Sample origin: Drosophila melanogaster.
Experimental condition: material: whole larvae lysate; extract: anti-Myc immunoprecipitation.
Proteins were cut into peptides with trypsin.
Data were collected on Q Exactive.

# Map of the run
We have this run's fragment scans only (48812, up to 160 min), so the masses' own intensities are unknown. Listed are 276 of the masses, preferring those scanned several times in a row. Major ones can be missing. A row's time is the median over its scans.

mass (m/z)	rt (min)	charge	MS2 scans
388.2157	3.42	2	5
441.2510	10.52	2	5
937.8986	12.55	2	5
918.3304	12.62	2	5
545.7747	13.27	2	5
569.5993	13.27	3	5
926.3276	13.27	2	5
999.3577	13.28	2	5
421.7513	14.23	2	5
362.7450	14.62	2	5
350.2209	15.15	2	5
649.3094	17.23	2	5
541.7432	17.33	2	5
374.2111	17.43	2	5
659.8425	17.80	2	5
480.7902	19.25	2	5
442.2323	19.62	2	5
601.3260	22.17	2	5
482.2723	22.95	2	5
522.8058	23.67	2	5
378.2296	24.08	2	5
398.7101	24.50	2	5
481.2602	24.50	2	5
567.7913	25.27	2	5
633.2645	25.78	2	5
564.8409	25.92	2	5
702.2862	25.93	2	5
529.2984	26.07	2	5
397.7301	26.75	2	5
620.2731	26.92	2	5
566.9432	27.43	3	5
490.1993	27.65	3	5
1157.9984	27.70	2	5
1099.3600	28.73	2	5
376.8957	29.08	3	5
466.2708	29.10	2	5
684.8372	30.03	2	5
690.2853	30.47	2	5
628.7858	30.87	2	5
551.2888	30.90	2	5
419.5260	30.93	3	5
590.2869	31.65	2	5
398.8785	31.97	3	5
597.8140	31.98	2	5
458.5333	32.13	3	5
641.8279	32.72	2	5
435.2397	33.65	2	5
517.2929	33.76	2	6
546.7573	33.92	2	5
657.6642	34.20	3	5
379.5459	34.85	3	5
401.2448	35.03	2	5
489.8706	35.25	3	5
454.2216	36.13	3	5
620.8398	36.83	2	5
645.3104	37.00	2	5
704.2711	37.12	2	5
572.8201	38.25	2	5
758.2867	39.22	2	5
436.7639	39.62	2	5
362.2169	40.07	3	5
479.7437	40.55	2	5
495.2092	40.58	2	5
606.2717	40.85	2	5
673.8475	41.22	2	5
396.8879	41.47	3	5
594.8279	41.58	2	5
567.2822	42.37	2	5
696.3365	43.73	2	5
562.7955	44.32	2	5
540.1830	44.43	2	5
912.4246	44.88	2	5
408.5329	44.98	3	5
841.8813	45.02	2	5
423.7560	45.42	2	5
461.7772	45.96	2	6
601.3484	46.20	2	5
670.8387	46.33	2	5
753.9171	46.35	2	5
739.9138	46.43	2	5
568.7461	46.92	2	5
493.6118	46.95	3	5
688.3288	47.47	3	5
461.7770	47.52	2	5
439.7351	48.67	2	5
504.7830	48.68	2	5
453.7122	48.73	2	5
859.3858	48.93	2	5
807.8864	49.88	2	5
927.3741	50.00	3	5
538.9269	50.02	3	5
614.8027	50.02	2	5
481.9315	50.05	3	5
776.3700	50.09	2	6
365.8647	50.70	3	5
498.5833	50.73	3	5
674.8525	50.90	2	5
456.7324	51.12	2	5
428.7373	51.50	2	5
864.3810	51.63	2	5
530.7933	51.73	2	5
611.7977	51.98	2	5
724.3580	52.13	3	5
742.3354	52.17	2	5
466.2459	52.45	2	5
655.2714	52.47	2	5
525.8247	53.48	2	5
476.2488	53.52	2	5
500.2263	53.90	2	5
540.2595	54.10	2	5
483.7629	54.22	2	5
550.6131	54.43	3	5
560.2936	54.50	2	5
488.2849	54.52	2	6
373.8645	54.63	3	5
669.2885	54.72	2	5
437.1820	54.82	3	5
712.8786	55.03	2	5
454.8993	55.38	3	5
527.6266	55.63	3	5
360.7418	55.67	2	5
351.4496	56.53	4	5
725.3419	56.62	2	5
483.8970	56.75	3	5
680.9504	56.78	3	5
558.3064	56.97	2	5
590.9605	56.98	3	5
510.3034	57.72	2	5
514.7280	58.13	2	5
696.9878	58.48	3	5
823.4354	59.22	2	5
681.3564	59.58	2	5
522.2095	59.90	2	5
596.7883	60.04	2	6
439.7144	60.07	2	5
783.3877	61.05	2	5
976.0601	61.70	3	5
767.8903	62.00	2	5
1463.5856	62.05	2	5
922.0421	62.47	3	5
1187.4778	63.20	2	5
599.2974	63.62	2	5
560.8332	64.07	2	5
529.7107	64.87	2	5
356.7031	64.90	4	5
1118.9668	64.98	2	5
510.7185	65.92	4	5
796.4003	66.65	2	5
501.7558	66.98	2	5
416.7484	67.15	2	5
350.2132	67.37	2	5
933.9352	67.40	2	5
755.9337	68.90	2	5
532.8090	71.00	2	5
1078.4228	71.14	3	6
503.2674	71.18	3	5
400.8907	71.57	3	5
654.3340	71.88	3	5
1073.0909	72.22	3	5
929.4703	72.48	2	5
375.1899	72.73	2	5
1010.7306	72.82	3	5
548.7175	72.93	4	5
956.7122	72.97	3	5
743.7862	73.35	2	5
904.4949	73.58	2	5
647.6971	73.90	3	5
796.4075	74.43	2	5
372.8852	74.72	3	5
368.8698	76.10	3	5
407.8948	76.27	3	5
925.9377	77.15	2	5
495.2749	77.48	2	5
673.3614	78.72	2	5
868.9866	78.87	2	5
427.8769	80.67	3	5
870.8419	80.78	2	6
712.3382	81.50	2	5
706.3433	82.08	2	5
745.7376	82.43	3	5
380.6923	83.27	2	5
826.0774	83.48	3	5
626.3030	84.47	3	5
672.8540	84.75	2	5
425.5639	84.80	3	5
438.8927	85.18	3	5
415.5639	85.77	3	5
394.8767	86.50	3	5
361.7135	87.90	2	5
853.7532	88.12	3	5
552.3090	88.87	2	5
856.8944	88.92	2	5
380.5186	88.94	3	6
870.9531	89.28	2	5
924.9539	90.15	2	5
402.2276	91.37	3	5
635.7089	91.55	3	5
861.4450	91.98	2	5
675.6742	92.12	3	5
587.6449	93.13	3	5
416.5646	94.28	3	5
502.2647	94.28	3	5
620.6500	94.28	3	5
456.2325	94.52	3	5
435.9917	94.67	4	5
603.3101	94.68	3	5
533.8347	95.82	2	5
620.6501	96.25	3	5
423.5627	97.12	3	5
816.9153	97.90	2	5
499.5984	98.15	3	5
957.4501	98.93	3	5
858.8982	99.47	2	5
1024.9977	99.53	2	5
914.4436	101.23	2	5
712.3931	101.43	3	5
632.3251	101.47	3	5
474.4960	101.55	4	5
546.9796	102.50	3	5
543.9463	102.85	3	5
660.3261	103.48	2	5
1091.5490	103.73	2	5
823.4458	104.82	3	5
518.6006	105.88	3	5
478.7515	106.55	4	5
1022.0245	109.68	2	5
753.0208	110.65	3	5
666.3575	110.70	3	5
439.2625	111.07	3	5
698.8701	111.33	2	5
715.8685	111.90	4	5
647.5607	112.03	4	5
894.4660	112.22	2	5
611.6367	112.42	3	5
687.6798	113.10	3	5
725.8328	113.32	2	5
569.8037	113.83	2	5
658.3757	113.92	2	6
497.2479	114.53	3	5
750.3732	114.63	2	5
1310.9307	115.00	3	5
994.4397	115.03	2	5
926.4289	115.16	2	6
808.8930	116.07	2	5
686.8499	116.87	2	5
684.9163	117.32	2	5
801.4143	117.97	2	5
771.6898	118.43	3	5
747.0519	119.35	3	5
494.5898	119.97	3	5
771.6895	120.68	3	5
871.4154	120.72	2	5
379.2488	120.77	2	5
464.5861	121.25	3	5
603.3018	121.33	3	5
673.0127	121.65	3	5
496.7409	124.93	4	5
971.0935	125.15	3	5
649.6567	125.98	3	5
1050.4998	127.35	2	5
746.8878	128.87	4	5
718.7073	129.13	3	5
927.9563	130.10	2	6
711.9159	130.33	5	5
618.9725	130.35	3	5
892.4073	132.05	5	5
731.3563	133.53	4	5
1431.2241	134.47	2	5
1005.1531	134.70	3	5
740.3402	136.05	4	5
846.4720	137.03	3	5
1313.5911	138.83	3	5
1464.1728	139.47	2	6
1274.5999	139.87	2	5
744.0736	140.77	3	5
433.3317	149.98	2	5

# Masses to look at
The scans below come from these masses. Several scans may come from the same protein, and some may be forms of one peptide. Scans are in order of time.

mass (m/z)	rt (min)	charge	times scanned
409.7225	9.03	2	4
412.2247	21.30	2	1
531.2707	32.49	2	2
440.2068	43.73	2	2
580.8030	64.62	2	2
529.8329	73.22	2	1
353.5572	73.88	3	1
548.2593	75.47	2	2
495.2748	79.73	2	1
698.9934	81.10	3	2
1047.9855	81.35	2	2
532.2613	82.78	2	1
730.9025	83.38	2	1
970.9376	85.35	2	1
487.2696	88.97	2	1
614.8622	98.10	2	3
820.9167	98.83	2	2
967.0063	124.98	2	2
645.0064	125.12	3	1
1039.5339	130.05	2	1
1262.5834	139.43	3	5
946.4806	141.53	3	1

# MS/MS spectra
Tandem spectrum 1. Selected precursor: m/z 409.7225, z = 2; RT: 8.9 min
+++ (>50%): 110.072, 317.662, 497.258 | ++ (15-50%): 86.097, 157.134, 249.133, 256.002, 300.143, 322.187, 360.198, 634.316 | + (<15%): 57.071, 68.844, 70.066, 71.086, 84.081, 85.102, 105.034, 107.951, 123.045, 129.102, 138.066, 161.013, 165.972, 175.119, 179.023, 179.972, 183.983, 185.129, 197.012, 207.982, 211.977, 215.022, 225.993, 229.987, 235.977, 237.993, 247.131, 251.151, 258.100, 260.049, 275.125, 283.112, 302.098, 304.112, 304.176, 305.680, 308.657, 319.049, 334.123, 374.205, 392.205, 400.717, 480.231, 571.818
Explained peaks: [(86.097, "imm. L/I"), (110.072, "imm. H"), (157.134, "a2+"), (175.119, "y1+"), (185.129, "b2+"), (247.131, "int. HH-CO"), (249.133, "y4++"), (251.151, "int. IH"), (275.125, "int. HH"), (304.176, "b3-H2O+"), (317.662, "y5++"), (322.187, "b3+"), (360.198, "y3+"), (374.205, "y6++"), (400.717, "p-H2O++"), (480.231, "y4-NH3+"), (497.258, "y4+"), (634.316, "y5+")]
Proposed peptide: AIHHGQR
Est. probability: 99%
Not ruled out: none found
Protein: Lipid storage droplets surface-binding protein 1 (Lsd-1, Q9VCI3)

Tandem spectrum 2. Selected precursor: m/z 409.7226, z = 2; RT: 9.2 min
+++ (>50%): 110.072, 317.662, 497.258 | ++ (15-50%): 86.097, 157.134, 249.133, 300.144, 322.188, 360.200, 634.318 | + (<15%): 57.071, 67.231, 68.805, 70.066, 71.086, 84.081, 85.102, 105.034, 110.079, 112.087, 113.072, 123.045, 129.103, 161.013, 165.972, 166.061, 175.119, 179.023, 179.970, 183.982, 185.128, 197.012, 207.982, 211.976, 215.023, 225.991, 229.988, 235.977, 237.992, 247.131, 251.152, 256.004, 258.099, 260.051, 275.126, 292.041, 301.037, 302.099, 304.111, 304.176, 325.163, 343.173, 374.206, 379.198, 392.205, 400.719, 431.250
The same precursor as scan 1 and at about the same time. Recurring here: scan 1's b3+, y1+, y3+, y4+, y4++, y5+, y5++ and y6++.
Explained peaks: [(86.097, "imm. L/I"), (110.072, "imm. H"), (112.087, "imm. R-NH3"), (157.134, "a2+"), (175.119, "y1+"), (185.128, "b2+"), (247.131, "int. HH-CO"), (249.133, "y4++"), (251.152, "int. IH"), (275.126, "int. HH"), (304.176, "b3-H2O+"), (317.662, "y5++"), (322.188, "b3+"), (343.173, "y3-NH3+"), (360.200, "y3+"), (374.206, "y6++"), (400.719, "p-H2O++"), (497.258, "y4+"), (634.318, "y5+")]
Proposed peptide: AIHHGQR
Est. probability: 99%
Not ruled out: none found
Protein: Lipid storage droplets surface-binding protein 1 (Lsd-1, Q9VCI3)

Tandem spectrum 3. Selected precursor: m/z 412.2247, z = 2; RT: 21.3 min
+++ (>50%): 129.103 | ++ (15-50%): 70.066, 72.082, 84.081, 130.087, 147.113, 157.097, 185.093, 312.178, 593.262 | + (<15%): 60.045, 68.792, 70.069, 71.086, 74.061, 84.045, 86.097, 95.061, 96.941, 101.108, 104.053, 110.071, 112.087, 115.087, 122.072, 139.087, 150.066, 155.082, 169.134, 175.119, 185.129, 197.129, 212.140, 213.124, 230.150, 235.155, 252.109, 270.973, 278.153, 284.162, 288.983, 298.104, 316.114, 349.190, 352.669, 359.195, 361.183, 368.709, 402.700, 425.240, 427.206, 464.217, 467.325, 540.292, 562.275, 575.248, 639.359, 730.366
Explained peaks: [(60.045, "a1+"), (70.066, "imm. P"), (72.082, "imm. V"), (86.097, "imm. L/I"), (110.071, "imm. H"), (112.087, "imm. R-NH3"), (157.097, "a2+"), (175.119, "y1+"), (185.093, "b2+"), (284.162, "b3+"), (312.178, "y2+"), (368.709, "y6++"), (425.240, "int. PVID"), (427.206, "y3+"), (540.292, "y4+"), (639.359, "y5+")]
Proposed peptide: SPVIDHR
Est. probability: 99%
Not ruled out: none found
Protein: Eukaryotic translation initiation factor 4G1, isoform B (eIF4G1, A8DZ29)

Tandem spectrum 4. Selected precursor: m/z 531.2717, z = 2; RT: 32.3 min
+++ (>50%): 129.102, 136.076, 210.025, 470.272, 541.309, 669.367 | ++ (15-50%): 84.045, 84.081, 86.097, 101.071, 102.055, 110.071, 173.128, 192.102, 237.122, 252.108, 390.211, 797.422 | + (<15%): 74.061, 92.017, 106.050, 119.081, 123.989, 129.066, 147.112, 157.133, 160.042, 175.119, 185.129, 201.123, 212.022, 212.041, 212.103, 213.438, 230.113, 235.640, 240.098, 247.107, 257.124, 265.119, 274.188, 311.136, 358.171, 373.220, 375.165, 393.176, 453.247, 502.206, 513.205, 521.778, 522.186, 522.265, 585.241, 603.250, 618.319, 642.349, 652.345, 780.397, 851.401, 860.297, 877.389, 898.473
Explained peaks: [(74.061, "imm. T"), (84.045, "imm. Q-NH3"), (101.071, "imm. Q"), (136.076, "imm. Y"), (175.119, "y1+"), (212.103, "int. TQ-H2O"), (230.113, "int. TQ"), (235.640, "y4++"), (237.122, "a2+"), (247.107, "b2-H2O+"), (257.124, "int. QQ"), (265.119, "b2+"), (358.171, "int. TQQ"), (373.220, "y3+"), (375.165, "b3-H2O+"), (390.211, "y7-H2O++"), (393.176, "b3+"), (453.247, "y4-NH3+"), (470.272, "y4+"), (522.265, "p-H2O++"), (541.309, "y5+"), (652.345, "y6-NH3+"), (669.367, "y6+"), (780.397, "y7-NH3+"), (797.422, "y7+"), (898.473, "y8+")]
Proposed peptide: YTQQAPPTR
Est. probability: 99%
Not ruled out: none found
Protein: Eukaryotic translation initiation factor 4G1, isoform B (eIF4G1, A8DZ29)

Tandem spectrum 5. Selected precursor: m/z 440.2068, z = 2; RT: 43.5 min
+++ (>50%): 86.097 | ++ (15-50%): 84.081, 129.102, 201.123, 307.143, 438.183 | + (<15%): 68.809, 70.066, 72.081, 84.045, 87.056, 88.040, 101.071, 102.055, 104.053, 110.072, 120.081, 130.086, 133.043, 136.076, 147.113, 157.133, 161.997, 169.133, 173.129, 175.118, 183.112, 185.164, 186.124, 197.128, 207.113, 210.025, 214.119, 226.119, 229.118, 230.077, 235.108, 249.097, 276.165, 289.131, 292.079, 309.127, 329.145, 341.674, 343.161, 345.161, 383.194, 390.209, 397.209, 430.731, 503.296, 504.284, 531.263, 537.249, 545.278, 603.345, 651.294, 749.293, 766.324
Explained peaks: [(72.081, "imm. V"), (84.081, "imm. K-NH3"), (86.097, "imm. L/I"), (87.056, "imm. N"), (88.040, "imm. D"), (104.053, "imm. M"), (129.102, "y1-H2O+"), (130.086, "y1-NH3+"), (133.043, "imm. C(cam)"), (147.113, "y1+"), (186.124, "int. NV-CO"), (201.123, "a2+"), (214.119, "int. NV"), (229.118, "b2+"), (230.077, "int. DN"), (289.131, "y2-H2O+"), (292.079, "int. MC[+57.0215]"), (307.143, "y2+"), (329.145, "int. DNV"), (343.161, "b3+"), (345.161, "int. NVM"), (438.183, "y3+"), (537.249, "y4+"), (651.294, "y5+"), (749.293, "y6-NH3+"), (766.324, "y6+")]
Proposed peptide: LDNVMC[+57.0215]K
Est. probability: 99%
Not ruled out: none found
Protein: Lipid storage droplets surface-binding protein 1 (Lsd-1, Q9VCI3)

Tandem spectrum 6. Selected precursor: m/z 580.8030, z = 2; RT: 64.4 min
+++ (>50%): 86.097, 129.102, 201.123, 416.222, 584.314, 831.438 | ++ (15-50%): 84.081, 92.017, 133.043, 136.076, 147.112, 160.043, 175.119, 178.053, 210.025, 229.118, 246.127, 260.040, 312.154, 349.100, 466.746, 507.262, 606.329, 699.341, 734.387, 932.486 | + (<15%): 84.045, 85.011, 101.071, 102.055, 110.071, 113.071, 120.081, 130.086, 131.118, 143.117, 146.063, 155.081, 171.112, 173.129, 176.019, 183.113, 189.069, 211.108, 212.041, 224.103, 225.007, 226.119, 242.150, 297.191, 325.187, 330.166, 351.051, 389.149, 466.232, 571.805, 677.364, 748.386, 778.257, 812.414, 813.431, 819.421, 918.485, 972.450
Explained peaks: [(84.045, "imm. E-H2O"), (84.081, "imm. K-NH3"), (86.097, "imm. L/I"), (102.055, "a1+"), (129.102, "y1-H2O+"), (130.086, "y1-NH3+"), (133.043, "imm. C(cam)"), (143.117, "int. AV-CO"), (147.112, "y1+"), (155.081, "int. PG"), (171.112, "int. AV"), (201.123, "a2+"), (211.108, "b2-H2O+"), (226.119, "int. PGA"), (229.118, "b2+"), (312.154, "b3-H2O+"), (325.187, "int. PGAV"), (330.166, "b3+"), (416.222, "y8++"), (466.232, "b5-H2O+"), (466.746, "y9++"), (507.262, "y4+"), (606.329, "y5+"), (677.364, "y6+"), (734.387, "y7+"), (813.431, "y8-H2O+"), (831.438, "y8+"), (932.486, "y9+")]
Proposed peptide: EVTPGAVSC[+57.0215]IK
Est. probability: 99%
Not ruled out: none found
Protein: Eukaryotic translation initiation factor 4G1, isoform B (eIF4G1, A8DZ29)

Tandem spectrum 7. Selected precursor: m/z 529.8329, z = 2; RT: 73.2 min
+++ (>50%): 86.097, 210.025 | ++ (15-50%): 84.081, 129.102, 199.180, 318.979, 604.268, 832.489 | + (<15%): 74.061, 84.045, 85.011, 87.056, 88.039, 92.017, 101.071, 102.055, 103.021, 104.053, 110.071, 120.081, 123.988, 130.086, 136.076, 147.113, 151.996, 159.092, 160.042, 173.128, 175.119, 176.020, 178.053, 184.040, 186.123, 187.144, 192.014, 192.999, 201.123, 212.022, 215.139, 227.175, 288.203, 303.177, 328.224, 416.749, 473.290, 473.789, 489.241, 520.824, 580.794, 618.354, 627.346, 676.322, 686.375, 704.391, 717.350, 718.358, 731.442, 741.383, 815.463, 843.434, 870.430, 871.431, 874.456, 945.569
Explained peaks: [(74.061, "imm. T"), (84.081, "imm. K-NH3"), (86.097, "imm. L/I"), (88.039, "imm. D"), (129.102, "y1-H2O+"), (130.086, "y1-NH3+"), (147.113, "y1+"), (173.128, "int. IS-CO"), (187.144, "int. IT-CO"), (199.180, "a2+"), (201.123, "int. IS"), (215.139, "int. IT"), (227.175, "b2+"), (328.224, "b3+"), (416.749, "y7++"), (473.290, "y8++"), (473.789, "y8++ 13C"), (520.824, "p-H2O++"), (618.354, "y5+"), (731.442, "y6+"), (815.463, "y7-NH3+"), (832.489, "y7+"), (945.569, "y8+")]
Proposed peptide: IITISRLDK
Est. probability: 95%
Not ruled out: none found
Protein: Lipid storage droplets surface-binding protein 1 (Lsd-1, Q9VCI3)

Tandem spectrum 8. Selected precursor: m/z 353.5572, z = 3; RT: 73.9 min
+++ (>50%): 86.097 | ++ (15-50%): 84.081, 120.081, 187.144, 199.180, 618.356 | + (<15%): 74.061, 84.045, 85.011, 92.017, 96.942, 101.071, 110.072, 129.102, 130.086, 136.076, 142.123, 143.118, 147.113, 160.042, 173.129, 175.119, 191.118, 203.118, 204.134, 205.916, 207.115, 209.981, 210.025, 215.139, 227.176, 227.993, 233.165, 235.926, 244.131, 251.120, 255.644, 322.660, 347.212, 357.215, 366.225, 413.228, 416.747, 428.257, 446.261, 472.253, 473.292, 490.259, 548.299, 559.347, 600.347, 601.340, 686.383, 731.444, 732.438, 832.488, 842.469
The same neutral mass as scan 7, in a different charge state. Shared peaks include that scan's b2+, y1+, y5+, y6+, y7+, y7++ and y8++.
Explained peaks: [(74.061, "y1++"), (84.081, "imm. K-NH3"), (86.097, "imm. L/I"), (129.102, "y1-H2O+"), (130.086, "y1-NH3+"), (147.113, "y1+"), (187.144, "int. IT-CO"), (199.180, "a2+"), (215.139, "int. IT"), (227.176, "b2+"), (244.131, "y2-H2O+"), (357.215, "y3-H2O+"), (366.225, "y6++"), (416.747, "y7++"), (472.253, "int. SRLD"), (473.292, "y8++"), (600.347, "y5-H2O+"), (601.340, "y5-NH3+"), (618.356, "y5+"), (731.444, "y6+"), (832.488, "y7+")]
Proposed peptide: IITISRLDK
Est. probability: 99%
Not ruled out: none found
Protein: Lipid storage droplets surface-binding protein 1 (Lsd-1, Q9VCI3)

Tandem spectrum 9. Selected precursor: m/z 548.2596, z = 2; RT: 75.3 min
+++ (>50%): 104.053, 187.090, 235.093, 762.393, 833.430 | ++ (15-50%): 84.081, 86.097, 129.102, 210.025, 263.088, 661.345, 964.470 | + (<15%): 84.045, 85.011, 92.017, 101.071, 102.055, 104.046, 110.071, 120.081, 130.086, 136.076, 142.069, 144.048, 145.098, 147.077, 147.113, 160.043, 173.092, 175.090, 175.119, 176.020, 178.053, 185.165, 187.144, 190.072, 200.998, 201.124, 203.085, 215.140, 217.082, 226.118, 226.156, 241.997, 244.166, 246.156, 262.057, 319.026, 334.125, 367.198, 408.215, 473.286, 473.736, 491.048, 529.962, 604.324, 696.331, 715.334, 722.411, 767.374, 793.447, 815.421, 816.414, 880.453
Explained peaks: [(86.097, "imm. L/I"), (104.053, "imm. M"), (145.098, "int. AT-CO"), (173.092, "int. AT"), (175.090, "int. MA-CO"), (175.119, "y1+"), (203.085, "int. MA"), (235.093, "a2+"), (246.156, "y2+"), (263.088, "b2+"), (334.125, "b3+"), (408.215, "y8-H2O++"), (473.286, "y4+"), (473.736, "y9-H2O++"), (604.324, "y5+"), (661.345, "y6+"), (762.393, "y7+"), (815.421, "y8-H2O+"), (833.430, "y8+"), (964.470, "y9+")]
Proposed peptide: MMATGMNIAR
Est. probability: 99%
Not ruled out: none found
Protein: Pyruvate kinase (Pyk, O62619)

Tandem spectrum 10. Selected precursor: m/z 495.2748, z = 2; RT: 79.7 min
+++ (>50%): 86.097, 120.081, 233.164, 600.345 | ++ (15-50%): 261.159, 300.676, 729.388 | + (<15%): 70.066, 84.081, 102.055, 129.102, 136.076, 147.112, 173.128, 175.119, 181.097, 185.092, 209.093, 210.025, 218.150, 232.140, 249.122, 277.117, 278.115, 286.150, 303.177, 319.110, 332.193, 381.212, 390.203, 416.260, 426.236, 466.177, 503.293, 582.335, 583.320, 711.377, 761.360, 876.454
Explained peaks: [(70.066, "imm. P"), (86.097, "imm. L/I"), (102.055, "imm. E"), (120.081, "imm. F"), (175.119, "y1+"), (185.092, "int. PS"), (233.164, "a2+"), (249.122, "int. FE-CO"), (261.159, "b2+"), (277.117, "int. FE"), (286.150, "y2-NH3+"), (300.676, "y5++"), (303.177, "y2+"), (390.203, "b3+"), (416.260, "y3+"), (426.236, "int. PSIQ"), (503.293, "y4+"), (582.335, "y5-H2O+"), (583.320, "y5-NH3+"), (600.345, "y5+"), (711.377, "y6-H2O+"), (729.388, "y6+"), (876.454, "y7+")]
Proposed peptide: LFEPSIQR
Est. probability: 99%
Not ruled out: none found
Protein: Lipid storage droplets surface-binding protein 1 (Lsd-1, Q9VCI3)

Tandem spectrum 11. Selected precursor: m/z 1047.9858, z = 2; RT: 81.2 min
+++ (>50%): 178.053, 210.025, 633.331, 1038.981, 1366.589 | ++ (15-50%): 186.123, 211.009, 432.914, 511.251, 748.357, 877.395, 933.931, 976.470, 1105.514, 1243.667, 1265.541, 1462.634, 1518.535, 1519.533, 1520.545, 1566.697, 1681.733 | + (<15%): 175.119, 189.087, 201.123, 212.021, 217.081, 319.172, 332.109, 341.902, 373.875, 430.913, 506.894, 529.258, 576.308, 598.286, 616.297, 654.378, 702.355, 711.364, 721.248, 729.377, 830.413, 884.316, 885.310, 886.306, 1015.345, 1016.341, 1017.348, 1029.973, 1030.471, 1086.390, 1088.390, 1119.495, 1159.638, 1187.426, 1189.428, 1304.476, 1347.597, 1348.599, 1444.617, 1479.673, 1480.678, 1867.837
Explained peaks: [(175.119, "y1+"), (186.123, "int. GK"), (201.123, "a2+"), (319.172, "y3+"), (511.251, "b5-H2O+"), (529.258, "b5+"), (576.308, "y6+"), (598.286, "b6-H2O+"), (616.297, "b6+"), (633.331, "y7+"), (711.364, "b7-H2O+"), (729.377, "b7+"), (748.357, "y8+"), (877.395, "y9+"), (933.931, "y18++"), (976.470, "y10+"), (1038.981, "p-H2O++"), (1105.514, "y11+"), (1119.495, "b10+"), (1265.541, "y12+"), (1347.597, "b12+"), (1348.599, "b12+ 13C"), (1366.589, "y13+"), (1444.617, "b13-H2O+"), (1462.634, "b13+"), (1479.673, "y14+"), (1480.678, "y14+ 13C"), (1566.697, "y15+"), (1681.733, "y16+")]
Proposed peptide: EVGKDSLTC[+57.0215]EVEN[+0.9840]GGSLGSR
Est. probability: 99%
Not ruled out: none found
Protein: Pyruvate kinase (Pyk, O62619)

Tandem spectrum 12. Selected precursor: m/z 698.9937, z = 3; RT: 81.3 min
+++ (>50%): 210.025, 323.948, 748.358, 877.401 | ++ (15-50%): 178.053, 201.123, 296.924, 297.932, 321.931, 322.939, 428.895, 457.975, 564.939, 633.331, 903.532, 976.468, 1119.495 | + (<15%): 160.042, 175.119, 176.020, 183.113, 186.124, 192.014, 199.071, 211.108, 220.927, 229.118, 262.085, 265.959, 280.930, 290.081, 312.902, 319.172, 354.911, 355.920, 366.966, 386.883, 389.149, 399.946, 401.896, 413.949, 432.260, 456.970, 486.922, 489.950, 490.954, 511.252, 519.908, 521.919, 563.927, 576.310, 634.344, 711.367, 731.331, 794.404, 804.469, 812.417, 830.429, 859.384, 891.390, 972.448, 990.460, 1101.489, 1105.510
Same neutral mass as scan 11, at another charge and at about the same time. The peaks in common include scan 11's y1+, y3+, y6+, y7+, y8+, y9+, y10+ and y11+.
Explained peaks: [(175.119, "y1+"), (201.123, "a2+"), (211.108, "b2-H2O+"), (229.118, "b2+"), (319.172, "y3+"), (389.149, "int. C[+57.0215]EV"), (432.260, "y4+"), (511.252, "b5-H2O+"), (576.310, "y6+"), (633.331, "y7+"), (711.367, "b7-H2O+"), (731.331, "y8-NH3+"), (748.358, "y8+"), (812.417, "b8-H2O+"), (830.429, "b8+"), (859.384, "y9-H2O+"), (877.401, "y9+"), (972.448, "b9-H2O+"), (976.468, "y10+"), (990.460, "b9+"), (1101.489, "b10-H2O+"), (1105.510, "y11+"), (1119.495, "b10+")]
Proposed peptide: EVGKDSLTC[+57.0215]EVEN[+0.9840]GGSLGSR
Est. probability: 99%
Not ruled out: none found
Protein: Pyruvate kinase (Pyk, O62619)

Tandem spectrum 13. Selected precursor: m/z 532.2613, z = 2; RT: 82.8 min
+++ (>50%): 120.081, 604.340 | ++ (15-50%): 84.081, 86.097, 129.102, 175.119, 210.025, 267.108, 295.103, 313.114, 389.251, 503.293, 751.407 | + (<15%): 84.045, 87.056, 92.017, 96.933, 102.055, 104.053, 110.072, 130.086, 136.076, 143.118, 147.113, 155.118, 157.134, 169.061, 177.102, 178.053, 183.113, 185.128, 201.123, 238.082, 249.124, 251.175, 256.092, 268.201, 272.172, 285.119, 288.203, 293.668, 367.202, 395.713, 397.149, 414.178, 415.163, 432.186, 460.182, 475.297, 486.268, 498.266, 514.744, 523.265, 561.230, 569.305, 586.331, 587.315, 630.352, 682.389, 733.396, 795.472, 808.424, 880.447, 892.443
Explained peaks: [(84.045, "a1+"), (86.097, "imm. L/I"), (87.056, "imm. N"), (120.081, "imm. F"), (169.061, "b2+"), (175.119, "y1+"), (238.082, "b3-H2O+"), (249.124, "int. FT"), (256.092, "b3+"), (285.119, "a4+"), (288.203, "y2+"), (293.668, "y5-H2O++"), (295.103, "b4-H2O+"), (313.114, "b4+"), (367.202, "y6-H2O++"), (389.251, "y3+"), (395.713, "y7-H2O++"), (432.186, "a5+"), (460.182, "b5+"), (486.268, "y4-NH3+"), (503.293, "y4+"), (561.230, "b6+"), (586.331, "y5-H2O+"), (587.315, "y5-NH3+"), (604.340, "y5+"), (733.396, "y6-H2O+"), (751.407, "y6+"), (808.424, "y7+")]
Proposed peptide: [-17.0265]-QGSGFTNTIR
Est. probability: 99%
Not ruled out: none found
Protein: Pyruvate kinase (Pyk, O62619)

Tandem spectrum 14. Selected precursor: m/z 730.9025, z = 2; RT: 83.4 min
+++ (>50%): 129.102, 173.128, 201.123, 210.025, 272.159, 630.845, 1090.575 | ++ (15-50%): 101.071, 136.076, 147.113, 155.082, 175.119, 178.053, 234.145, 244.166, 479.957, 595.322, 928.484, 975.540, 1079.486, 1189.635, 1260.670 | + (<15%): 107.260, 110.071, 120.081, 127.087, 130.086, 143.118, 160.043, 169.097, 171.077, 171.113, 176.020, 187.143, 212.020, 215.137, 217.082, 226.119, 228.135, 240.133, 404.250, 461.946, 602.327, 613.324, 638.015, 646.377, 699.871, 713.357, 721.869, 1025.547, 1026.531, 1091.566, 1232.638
Explained peaks: [(129.102, "y1-H2O+"), (130.086, "y1-NH3+"), (143.118, "int. AV-CO"), (147.113, "y1+"), (171.113, "int. AV"), (173.128, "a2+"), (201.123, "b2+"), (234.145, "y2+"), (244.166, "a3+"), (272.159, "b3+"), (404.250, "y4+"), (595.322, "y11++"), (630.845, "y12++"), (646.377, "y6+"), (975.540, "y9+"), (1090.575, "y10+"), (1189.635, "y11+"), (1260.670, "y12+")]
Proposed peptide: SLAVDSNKLEGLSK
Est. probability: 99%
Not ruled out: none found
Protein: Eukaryotic translation initiation factor 4G1, isoform B (eIF4G1, A8DZ29)

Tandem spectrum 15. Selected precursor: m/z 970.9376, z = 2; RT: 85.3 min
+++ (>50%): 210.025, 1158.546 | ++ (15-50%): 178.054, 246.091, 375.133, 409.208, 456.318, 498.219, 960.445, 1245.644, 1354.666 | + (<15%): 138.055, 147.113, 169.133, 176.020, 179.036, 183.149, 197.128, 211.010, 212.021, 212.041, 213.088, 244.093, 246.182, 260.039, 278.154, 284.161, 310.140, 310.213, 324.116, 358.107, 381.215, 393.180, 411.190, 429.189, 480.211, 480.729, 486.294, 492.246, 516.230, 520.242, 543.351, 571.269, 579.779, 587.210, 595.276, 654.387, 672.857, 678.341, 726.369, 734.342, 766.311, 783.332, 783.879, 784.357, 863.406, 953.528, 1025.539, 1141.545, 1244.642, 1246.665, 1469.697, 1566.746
Explained peaks: [(147.113, "y1+"), (169.133, "int. PV-CO"), (197.128, "int. PV"), (213.088, "int. PD"), (244.093, "int. NE"), (246.091, "b2+"), (278.154, "y2+"), (310.140, "int. PDP"), (358.107, "b3-NH3+"), (375.133, "b3+"), (409.208, "int. PDPV"), (480.729, "y8++"), (571.269, "y10-NH3++"), (579.779, "y10++"), (587.210, "b5+"), (766.311, "b7-NH3+"), (783.332, "b7+"), (783.879, "y14++"), (960.445, "y8+"), (1158.546, "y10+"), (1354.666, "y12+"), (1469.697, "y13+"), (1566.746, "y14+")]
Proposed peptide: MNEPDPVPTPEQQAEMK
Est. probability: 99%
Not ruled out: none found
Protein: Neurochondrin homolog (Neurochondrin, Q9VI25)

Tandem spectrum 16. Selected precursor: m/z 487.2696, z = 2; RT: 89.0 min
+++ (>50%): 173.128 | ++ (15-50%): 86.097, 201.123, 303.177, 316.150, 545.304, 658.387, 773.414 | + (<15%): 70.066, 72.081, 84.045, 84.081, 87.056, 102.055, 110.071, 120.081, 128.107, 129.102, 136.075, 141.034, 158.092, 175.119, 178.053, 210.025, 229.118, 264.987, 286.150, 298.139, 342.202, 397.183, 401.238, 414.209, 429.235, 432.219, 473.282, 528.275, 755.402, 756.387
Explained peaks: [(84.045, "imm. E-H2O"), (86.097, "imm. L/I"), (102.055, "imm. E"), (158.092, "y1-NH3+"), (173.128, "a2+"), (175.119, "y1+"), (201.123, "b2+"), (229.118, "int. LD"), (286.150, "y2-NH3+"), (298.139, "b3-H2O+"), (303.177, "y2+"), (316.150, "b3+"), (342.202, "int. LDI"), (401.238, "a4+"), (414.209, "y3-H2O+"), (429.235, "b4+"), (432.219, "y3+"), (528.275, "y4-NH3+"), (545.304, "y4+"), (658.387, "y5+"), (755.402, "y6-H2O+"), (756.387, "y6-NH3+"), (773.414, "y6+")]
Proposed peptide: SLDILEQR
Est. probability: 99%
Not ruled out: none found
Protein: Lipid storage droplets surface-binding protein 1 (Lsd-1, Q9VCI3)

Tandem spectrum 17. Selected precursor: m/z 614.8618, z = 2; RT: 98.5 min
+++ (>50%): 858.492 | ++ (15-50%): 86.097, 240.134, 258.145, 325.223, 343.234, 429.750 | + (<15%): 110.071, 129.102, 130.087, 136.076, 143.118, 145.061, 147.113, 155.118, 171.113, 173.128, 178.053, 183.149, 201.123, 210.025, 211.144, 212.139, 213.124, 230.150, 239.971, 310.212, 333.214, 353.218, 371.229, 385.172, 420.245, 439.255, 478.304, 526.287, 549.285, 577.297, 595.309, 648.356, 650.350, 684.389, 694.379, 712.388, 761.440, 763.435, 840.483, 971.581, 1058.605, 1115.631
Explained peaks: [(86.097, "imm. L/I"), (129.102, "y1-H2O+"), (130.087, "y1-NH3+"), (143.118, "a2+"), (145.061, "int. GS"), (147.113, "y1+"), (171.113, "b2+"), (173.128, "int. SI-CO"), (183.149, "int. IP-CO"), (201.123, "int. SI"), (211.144, "int. IP"), (230.150, "a3+"), (240.134, "b3-H2O+"), (258.145, "b3+"), (310.212, "int. PLV"), (333.214, "y3+"), (343.234, "a4+"), (353.218, "b4-H2O+"), (371.229, "b4+"), (420.245, "y4+"), (429.750, "y8++"), (439.255, "int. PLVE"), (526.287, "int. PLVES"), (549.285, "y5+"), (648.356, "y6+"), (761.440, "y7+"), (840.483, "y8-H2O+"), (858.492, "y8+"), (971.581, "y9+"), (1058.605, "y10+"), (1115.631, "y11+")]
Proposed peptide: IGSIPLVESSVK
Est. probability: 99%
Not ruled out: none found
Protein: Lipid storage droplets surface-binding protein 1 (Lsd-1, Q9VCI3)

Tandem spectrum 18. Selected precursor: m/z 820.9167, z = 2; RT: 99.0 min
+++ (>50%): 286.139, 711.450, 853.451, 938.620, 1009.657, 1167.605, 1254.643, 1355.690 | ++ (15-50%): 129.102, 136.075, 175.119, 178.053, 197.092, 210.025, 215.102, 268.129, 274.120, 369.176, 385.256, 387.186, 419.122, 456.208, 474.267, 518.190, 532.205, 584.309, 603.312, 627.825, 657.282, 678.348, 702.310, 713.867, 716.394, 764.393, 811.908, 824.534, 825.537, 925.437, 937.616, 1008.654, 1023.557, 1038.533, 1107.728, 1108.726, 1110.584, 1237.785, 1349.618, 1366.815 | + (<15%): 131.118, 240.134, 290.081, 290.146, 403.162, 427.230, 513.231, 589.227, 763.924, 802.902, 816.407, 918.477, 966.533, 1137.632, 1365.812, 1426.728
Explained peaks: [(175.119, "y1+"), (197.092, "b2-H2O+"), (215.102, "b2+"), (268.129, "b3-H2O+"), (286.139, "b3+"), (290.146, "y2+"), (369.176, "b4-H2O+"), (387.186, "b4+"), (456.208, "b5-H2O+"), (474.267, "y4+"), (513.231, "b6-H2O+"), (584.309, "y11++"), (603.312, "y5+"), (627.825, "y12++"), (657.282, "b8-H2O+"), (678.348, "y13++"), (713.867, "y14++"), (716.394, "y6+"), (764.393, "y15++"), (811.908, "p-H2O++"), (853.451, "y7+"), (925.437, "b10+"), (966.533, "y8+"), (1023.557, "y9+"), (1110.584, "y10+"), (1167.605, "y11+"), (1254.643, "y12+"), (1355.690, "y13+"), (1426.728, "y14+")]
Proposed peptide: [+42.0106]-ATATSGSGLHLEAIDR
Est. probability: 99%
Not ruled out: none found
Protein: Lipid storage droplets surface-binding protein 1 (Lsd-1, Q9VCI3)
Likely interfering peptide: IC[+57.0215]EEVAIIPTKPLR, charge 2, m/z 819.97; its peaks: b2+ 274.120, y3+ 385.256, b3+ 403.162, b4+ 532.205, b6+ 702.310, y6+ 711.450, y7+ 824.534, y8+ 937.616, y9+ 1008.654, y10+ 1107.728, y12+ 1365.812

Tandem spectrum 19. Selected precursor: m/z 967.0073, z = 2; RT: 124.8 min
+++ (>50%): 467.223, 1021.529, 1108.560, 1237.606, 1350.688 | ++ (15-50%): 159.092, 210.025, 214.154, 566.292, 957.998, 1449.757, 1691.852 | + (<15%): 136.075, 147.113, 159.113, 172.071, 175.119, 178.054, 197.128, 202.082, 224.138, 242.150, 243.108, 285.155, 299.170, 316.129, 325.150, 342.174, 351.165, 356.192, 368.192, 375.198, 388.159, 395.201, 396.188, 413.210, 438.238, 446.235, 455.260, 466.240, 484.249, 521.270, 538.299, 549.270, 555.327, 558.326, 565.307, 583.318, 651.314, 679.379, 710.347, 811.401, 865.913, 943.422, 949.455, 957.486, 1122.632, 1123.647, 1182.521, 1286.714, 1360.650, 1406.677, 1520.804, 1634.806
Explained peaks: [(136.075, "imm. Y"), (172.071, "int. GN"), (175.119, "y1+"), (214.154, "a2+"), (224.138, "b2-H2O+"), (242.150, "b2+"), (243.108, "int. GNA"), (285.155, "int. IGN"), (299.170, "b3+"), (342.174, "int. GNAV"), (356.192, "int. IGNA"), (375.198, "y3+"), (395.201, "b4-H2O+"), (396.188, "b4-NH3+"), (413.210, "b4+"), (446.235, "y4+"), (466.240, "b5-H2O+"), (467.223, "b5-NH3+"), (484.249, "b5+"), (555.327, "a6+"), (565.307, "b6-H2O+"), (566.292, "b6-NH3+"), (583.318, "b6+"), (679.379, "b7-NH3+"), (710.347, "y6+"), (811.401, "y7+"), (957.998, "p-H2O++"), (1021.529, "y9+"), (1108.560, "y10+"), (1237.606, "y11+"), (1350.688, "y12+"), (1449.757, "y13+"), (1520.804, "y14+"), (1691.852, "y16+")]
Proposed peptide: QIGNAVLESPLTTYAAER
Est. probability: 99%
Not ruled out: none found
Protein: Lipid storage droplets surface-binding protein 1 (Lsd-1, Q9VCI3)

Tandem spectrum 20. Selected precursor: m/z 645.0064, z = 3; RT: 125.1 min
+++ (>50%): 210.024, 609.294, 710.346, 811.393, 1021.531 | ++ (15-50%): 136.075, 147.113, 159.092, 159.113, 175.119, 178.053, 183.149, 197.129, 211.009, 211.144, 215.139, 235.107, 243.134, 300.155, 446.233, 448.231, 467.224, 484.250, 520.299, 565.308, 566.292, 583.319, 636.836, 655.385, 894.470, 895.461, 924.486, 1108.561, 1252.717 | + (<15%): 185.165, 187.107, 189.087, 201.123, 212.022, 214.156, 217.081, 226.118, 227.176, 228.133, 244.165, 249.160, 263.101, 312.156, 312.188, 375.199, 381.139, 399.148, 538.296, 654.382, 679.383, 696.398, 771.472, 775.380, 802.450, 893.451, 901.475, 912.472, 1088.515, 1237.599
The same neutral mass as scan 19, at another charge and at about the same time. Recurring here: that scan's y1+, y3+, y4+, y6+, y7+, y9+, y10+ and y11+.
Explained peaks: [(136.075, "imm. Y"), (175.119, "y1+"), (183.149, "int. PL-CO"), (189.087, "int. ES-CO"), (197.129, "int. LT-H2O"), (211.144, "int. PL"), (214.156, "a2+"), (215.139, "int. LT"), (217.081, "int. ES"), (235.107, "int. YA"), (243.134, "int. LE"), (375.199, "y3+"), (446.233, "y4+"), (467.224, "b5-NH3+"), (484.250, "b5+"), (565.308, "b6-H2O+"), (566.292, "b6-NH3+"), (583.319, "b6+"), (609.294, "y5+"), (679.383, "b7-NH3+"), (696.398, "b7+"), (710.346, "y6+"), (811.393, "y7+"), (894.470, "b9-H2O+"), (895.461, "b9-NH3+"), (912.472, "b9+"), (924.486, "y8+"), (1021.531, "y9+"), (1108.561, "y10+"), (1237.599, "y11+")]
Proposed peptide: QIGNAVLESPLTTYAAER
Est. probability: 99%
Not ruled out: none found
Protein: Lipid storage droplets surface-binding protein 1 (Lsd-1, Q9VCI3)

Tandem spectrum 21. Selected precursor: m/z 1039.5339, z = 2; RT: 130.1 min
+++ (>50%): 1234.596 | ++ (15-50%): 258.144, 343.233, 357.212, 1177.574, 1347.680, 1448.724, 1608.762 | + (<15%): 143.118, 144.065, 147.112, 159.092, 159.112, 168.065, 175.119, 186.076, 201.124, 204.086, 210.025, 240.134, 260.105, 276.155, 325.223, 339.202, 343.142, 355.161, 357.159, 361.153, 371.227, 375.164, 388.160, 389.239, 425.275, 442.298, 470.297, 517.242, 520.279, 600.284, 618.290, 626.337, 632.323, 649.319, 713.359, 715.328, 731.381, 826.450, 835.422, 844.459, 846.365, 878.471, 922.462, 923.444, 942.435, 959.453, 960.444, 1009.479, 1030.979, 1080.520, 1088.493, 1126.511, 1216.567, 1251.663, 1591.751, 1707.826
Explained peaks: [(147.112, "y1+"), (201.124, "b2+"), (240.134, "b3-H2O+"), (258.144, "b3+"), (260.105, "int. VC[+57.0215]"), (276.155, "y2+"), (339.202, "int. IGPA"), (343.142, "int. VC[+57.0215]T-H2O"), (343.233, "a4+"), (357.212, "int. SGIV"), (361.153, "int. VC[+57.0215]T"), (371.227, "b4+"), (389.239, "y3+"), (442.298, "a5+"), (470.297, "b5+"), (520.279, "y4+"), (649.319, "y5+"), (713.359, "b7-H2O+"), (731.381, "b7+"), (826.450, "b8-H2O+"), (835.422, "y7+"), (844.459, "b8+"), (922.462, "y8+"), (1009.479, "y9+"), (1080.520, "y10+"), (1177.574, "y11+"), (1234.596, "y12+"), (1347.680, "y13+"), (1448.724, "y14+"), (1608.762, "y15+"), (1707.826, "y16+")]
Proposed peptide: LSGIVC[+57.0215]TIGPASSSVEMLEK
Est. probability: 99%
Not ruled out: none found
Protein: Pyruvate kinase (Pyk, O62619)

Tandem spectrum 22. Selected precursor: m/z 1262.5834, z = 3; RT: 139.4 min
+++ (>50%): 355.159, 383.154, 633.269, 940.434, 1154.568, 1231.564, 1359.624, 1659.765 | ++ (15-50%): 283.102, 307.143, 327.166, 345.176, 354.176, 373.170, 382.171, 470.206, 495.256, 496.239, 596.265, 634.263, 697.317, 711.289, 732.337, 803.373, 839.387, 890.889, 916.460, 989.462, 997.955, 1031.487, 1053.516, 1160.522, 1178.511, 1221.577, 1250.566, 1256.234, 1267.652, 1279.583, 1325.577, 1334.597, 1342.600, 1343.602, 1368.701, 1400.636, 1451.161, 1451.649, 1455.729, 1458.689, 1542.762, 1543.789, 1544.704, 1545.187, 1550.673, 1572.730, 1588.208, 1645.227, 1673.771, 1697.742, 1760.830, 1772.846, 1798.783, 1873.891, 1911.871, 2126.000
Explained peaks: [(1231.564, "y20++"), (1256.234, "p-H2O+++"), (1334.597, "b22-H2O++"), (1343.602, "b22++"), (1368.701, "y12-H2O+")]
Proposed peptide: QAELLTC[+57.0215]C[+57.0215]FSILEHC[+57.0215]IEYMATDQLDLEPKEK selected as M+1
Est. probability: 40%
Not ruled out: Q[+0.9840]AELLTC[+57.0215]C[+57.0215]FSILEHC[+57.0215]IEYMATDQLDLEPKEK - 15%; ADPRFWNYTWTNFGDYQNNDLDTFSGDITLAK - 15%; QAELLTC[+57.0215]C[+57.0215]FSILEHC[+57.0215]IEYMATDQ[+0.9840]LDLEPKEK - 5%
Protein: Neurochondrin homolog (Neurochondrin, Q9VI25), if the peptide is right

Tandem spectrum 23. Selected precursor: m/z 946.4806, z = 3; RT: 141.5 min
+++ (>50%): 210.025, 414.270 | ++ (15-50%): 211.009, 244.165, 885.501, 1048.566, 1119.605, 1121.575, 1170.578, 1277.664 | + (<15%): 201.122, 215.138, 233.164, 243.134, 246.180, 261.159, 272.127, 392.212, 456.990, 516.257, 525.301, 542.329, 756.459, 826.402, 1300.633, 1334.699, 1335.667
Explained peaks: [(201.122, "int. IS"), (215.138, "int. TI"), (233.164, "a2+"), (246.180, "y2+"), (261.159, "b2+"), (414.270, "y4+"), (516.257, "b4-H2O+"), (525.301, "y5-NH3+"), (542.329, "y5+"), (756.459, "y7+"), (885.501, "y8+"), (1048.566, "y9+"), (1119.605, "y10+"), (1277.664, "y12+")]
Proposed peptide: LFSWYFETAEATISAAYETIQPAVK selected as M+1
Est. probability: 90%
Not ruled out: none found
Protein: Lipid storage droplets surface-binding protein 1 (Lsd-1, Q9VCI3)

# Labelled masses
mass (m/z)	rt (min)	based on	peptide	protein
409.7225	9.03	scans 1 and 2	AIHHGQR	Lsd-1
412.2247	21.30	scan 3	SPVIDHR	eIF4G1
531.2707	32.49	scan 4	YTQQAPPTR	eIF4G1
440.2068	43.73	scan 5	LDNVMC[+57.0215]K	Lsd-1
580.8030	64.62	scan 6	EVTPGAVSC[+57.0215]IK	eIF4G1
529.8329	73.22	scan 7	IITISRLDK	Lsd-1
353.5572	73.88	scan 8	IITISRLDK	Lsd-1
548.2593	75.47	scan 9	MMATGMNIAR	Pyk
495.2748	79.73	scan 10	LFEPSIQR	Lsd-1
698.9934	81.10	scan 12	EVGKDSLTC[+57.0215]EVEN[+0.9840]GGSLGSR	Pyk
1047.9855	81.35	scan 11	EVGKDSLTC[+57.0215]EVEN[+0.9840]GGSLGSR	Pyk
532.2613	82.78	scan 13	[-17.0265]-QGSGFTNTIR	Pyk
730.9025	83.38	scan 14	SLAVDSNKLEGLSK	eIF4G1
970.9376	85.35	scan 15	MNEPDPVPTPEQQAEMK	Neurochondrin
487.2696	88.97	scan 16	SLDILEQR	Lsd-1
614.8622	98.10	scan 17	IGSIPLVESSVK	Lsd-1
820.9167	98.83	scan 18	[+42.0106]-ATATSGSGLHLEAIDR	Lsd-1
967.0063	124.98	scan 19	QIGNAVLESPLTTYAAER	Lsd-1
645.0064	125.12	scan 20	QIGNAVLESPLTTYAAER	Lsd-1
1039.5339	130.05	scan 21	LSGIVC[+57.0215]TIGPASSSVEMLEK	Pyk
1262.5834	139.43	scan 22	QAELLTC[+57.0215]C[+57.0215]FSILEHC[+57.0215]IEYMATDQLDLEPKEK selected as M+1 (only a guess)	Neurochondrin, if the peptide is right
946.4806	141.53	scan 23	LFSWYFETAEATISAAYETIQPAVK selected as M+1	Lsd-1

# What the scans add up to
- Scans 1, 2, 5, 7, 8, 10, 16, 17, 18, 19, 20 and 23: 9 peptides of Lipid storage droplets surface-binding protein 1 (Lsd-1, Q9VCI3). These scans cover residues 2-29, 44-91, 127-144, 216-222 and 343-351 of its 431 residues.
- Scans 3, 4, 6 and 14: 4 peptides of Eukaryotic translation initiation factor 4G1, isoform B (eIF4G1, A8DZ29). These scans cover residues 1367-1380, 1499-1507, 1578-1588 and 1753-1759 of its 1919 residues.
- Scans 9, 11, 12, 13 and 21: 4 peptides of Pyruvate kinase (Pyk, O62619). These scans cover residues 47-76, 190-209 and 519-528 of its 533 residues.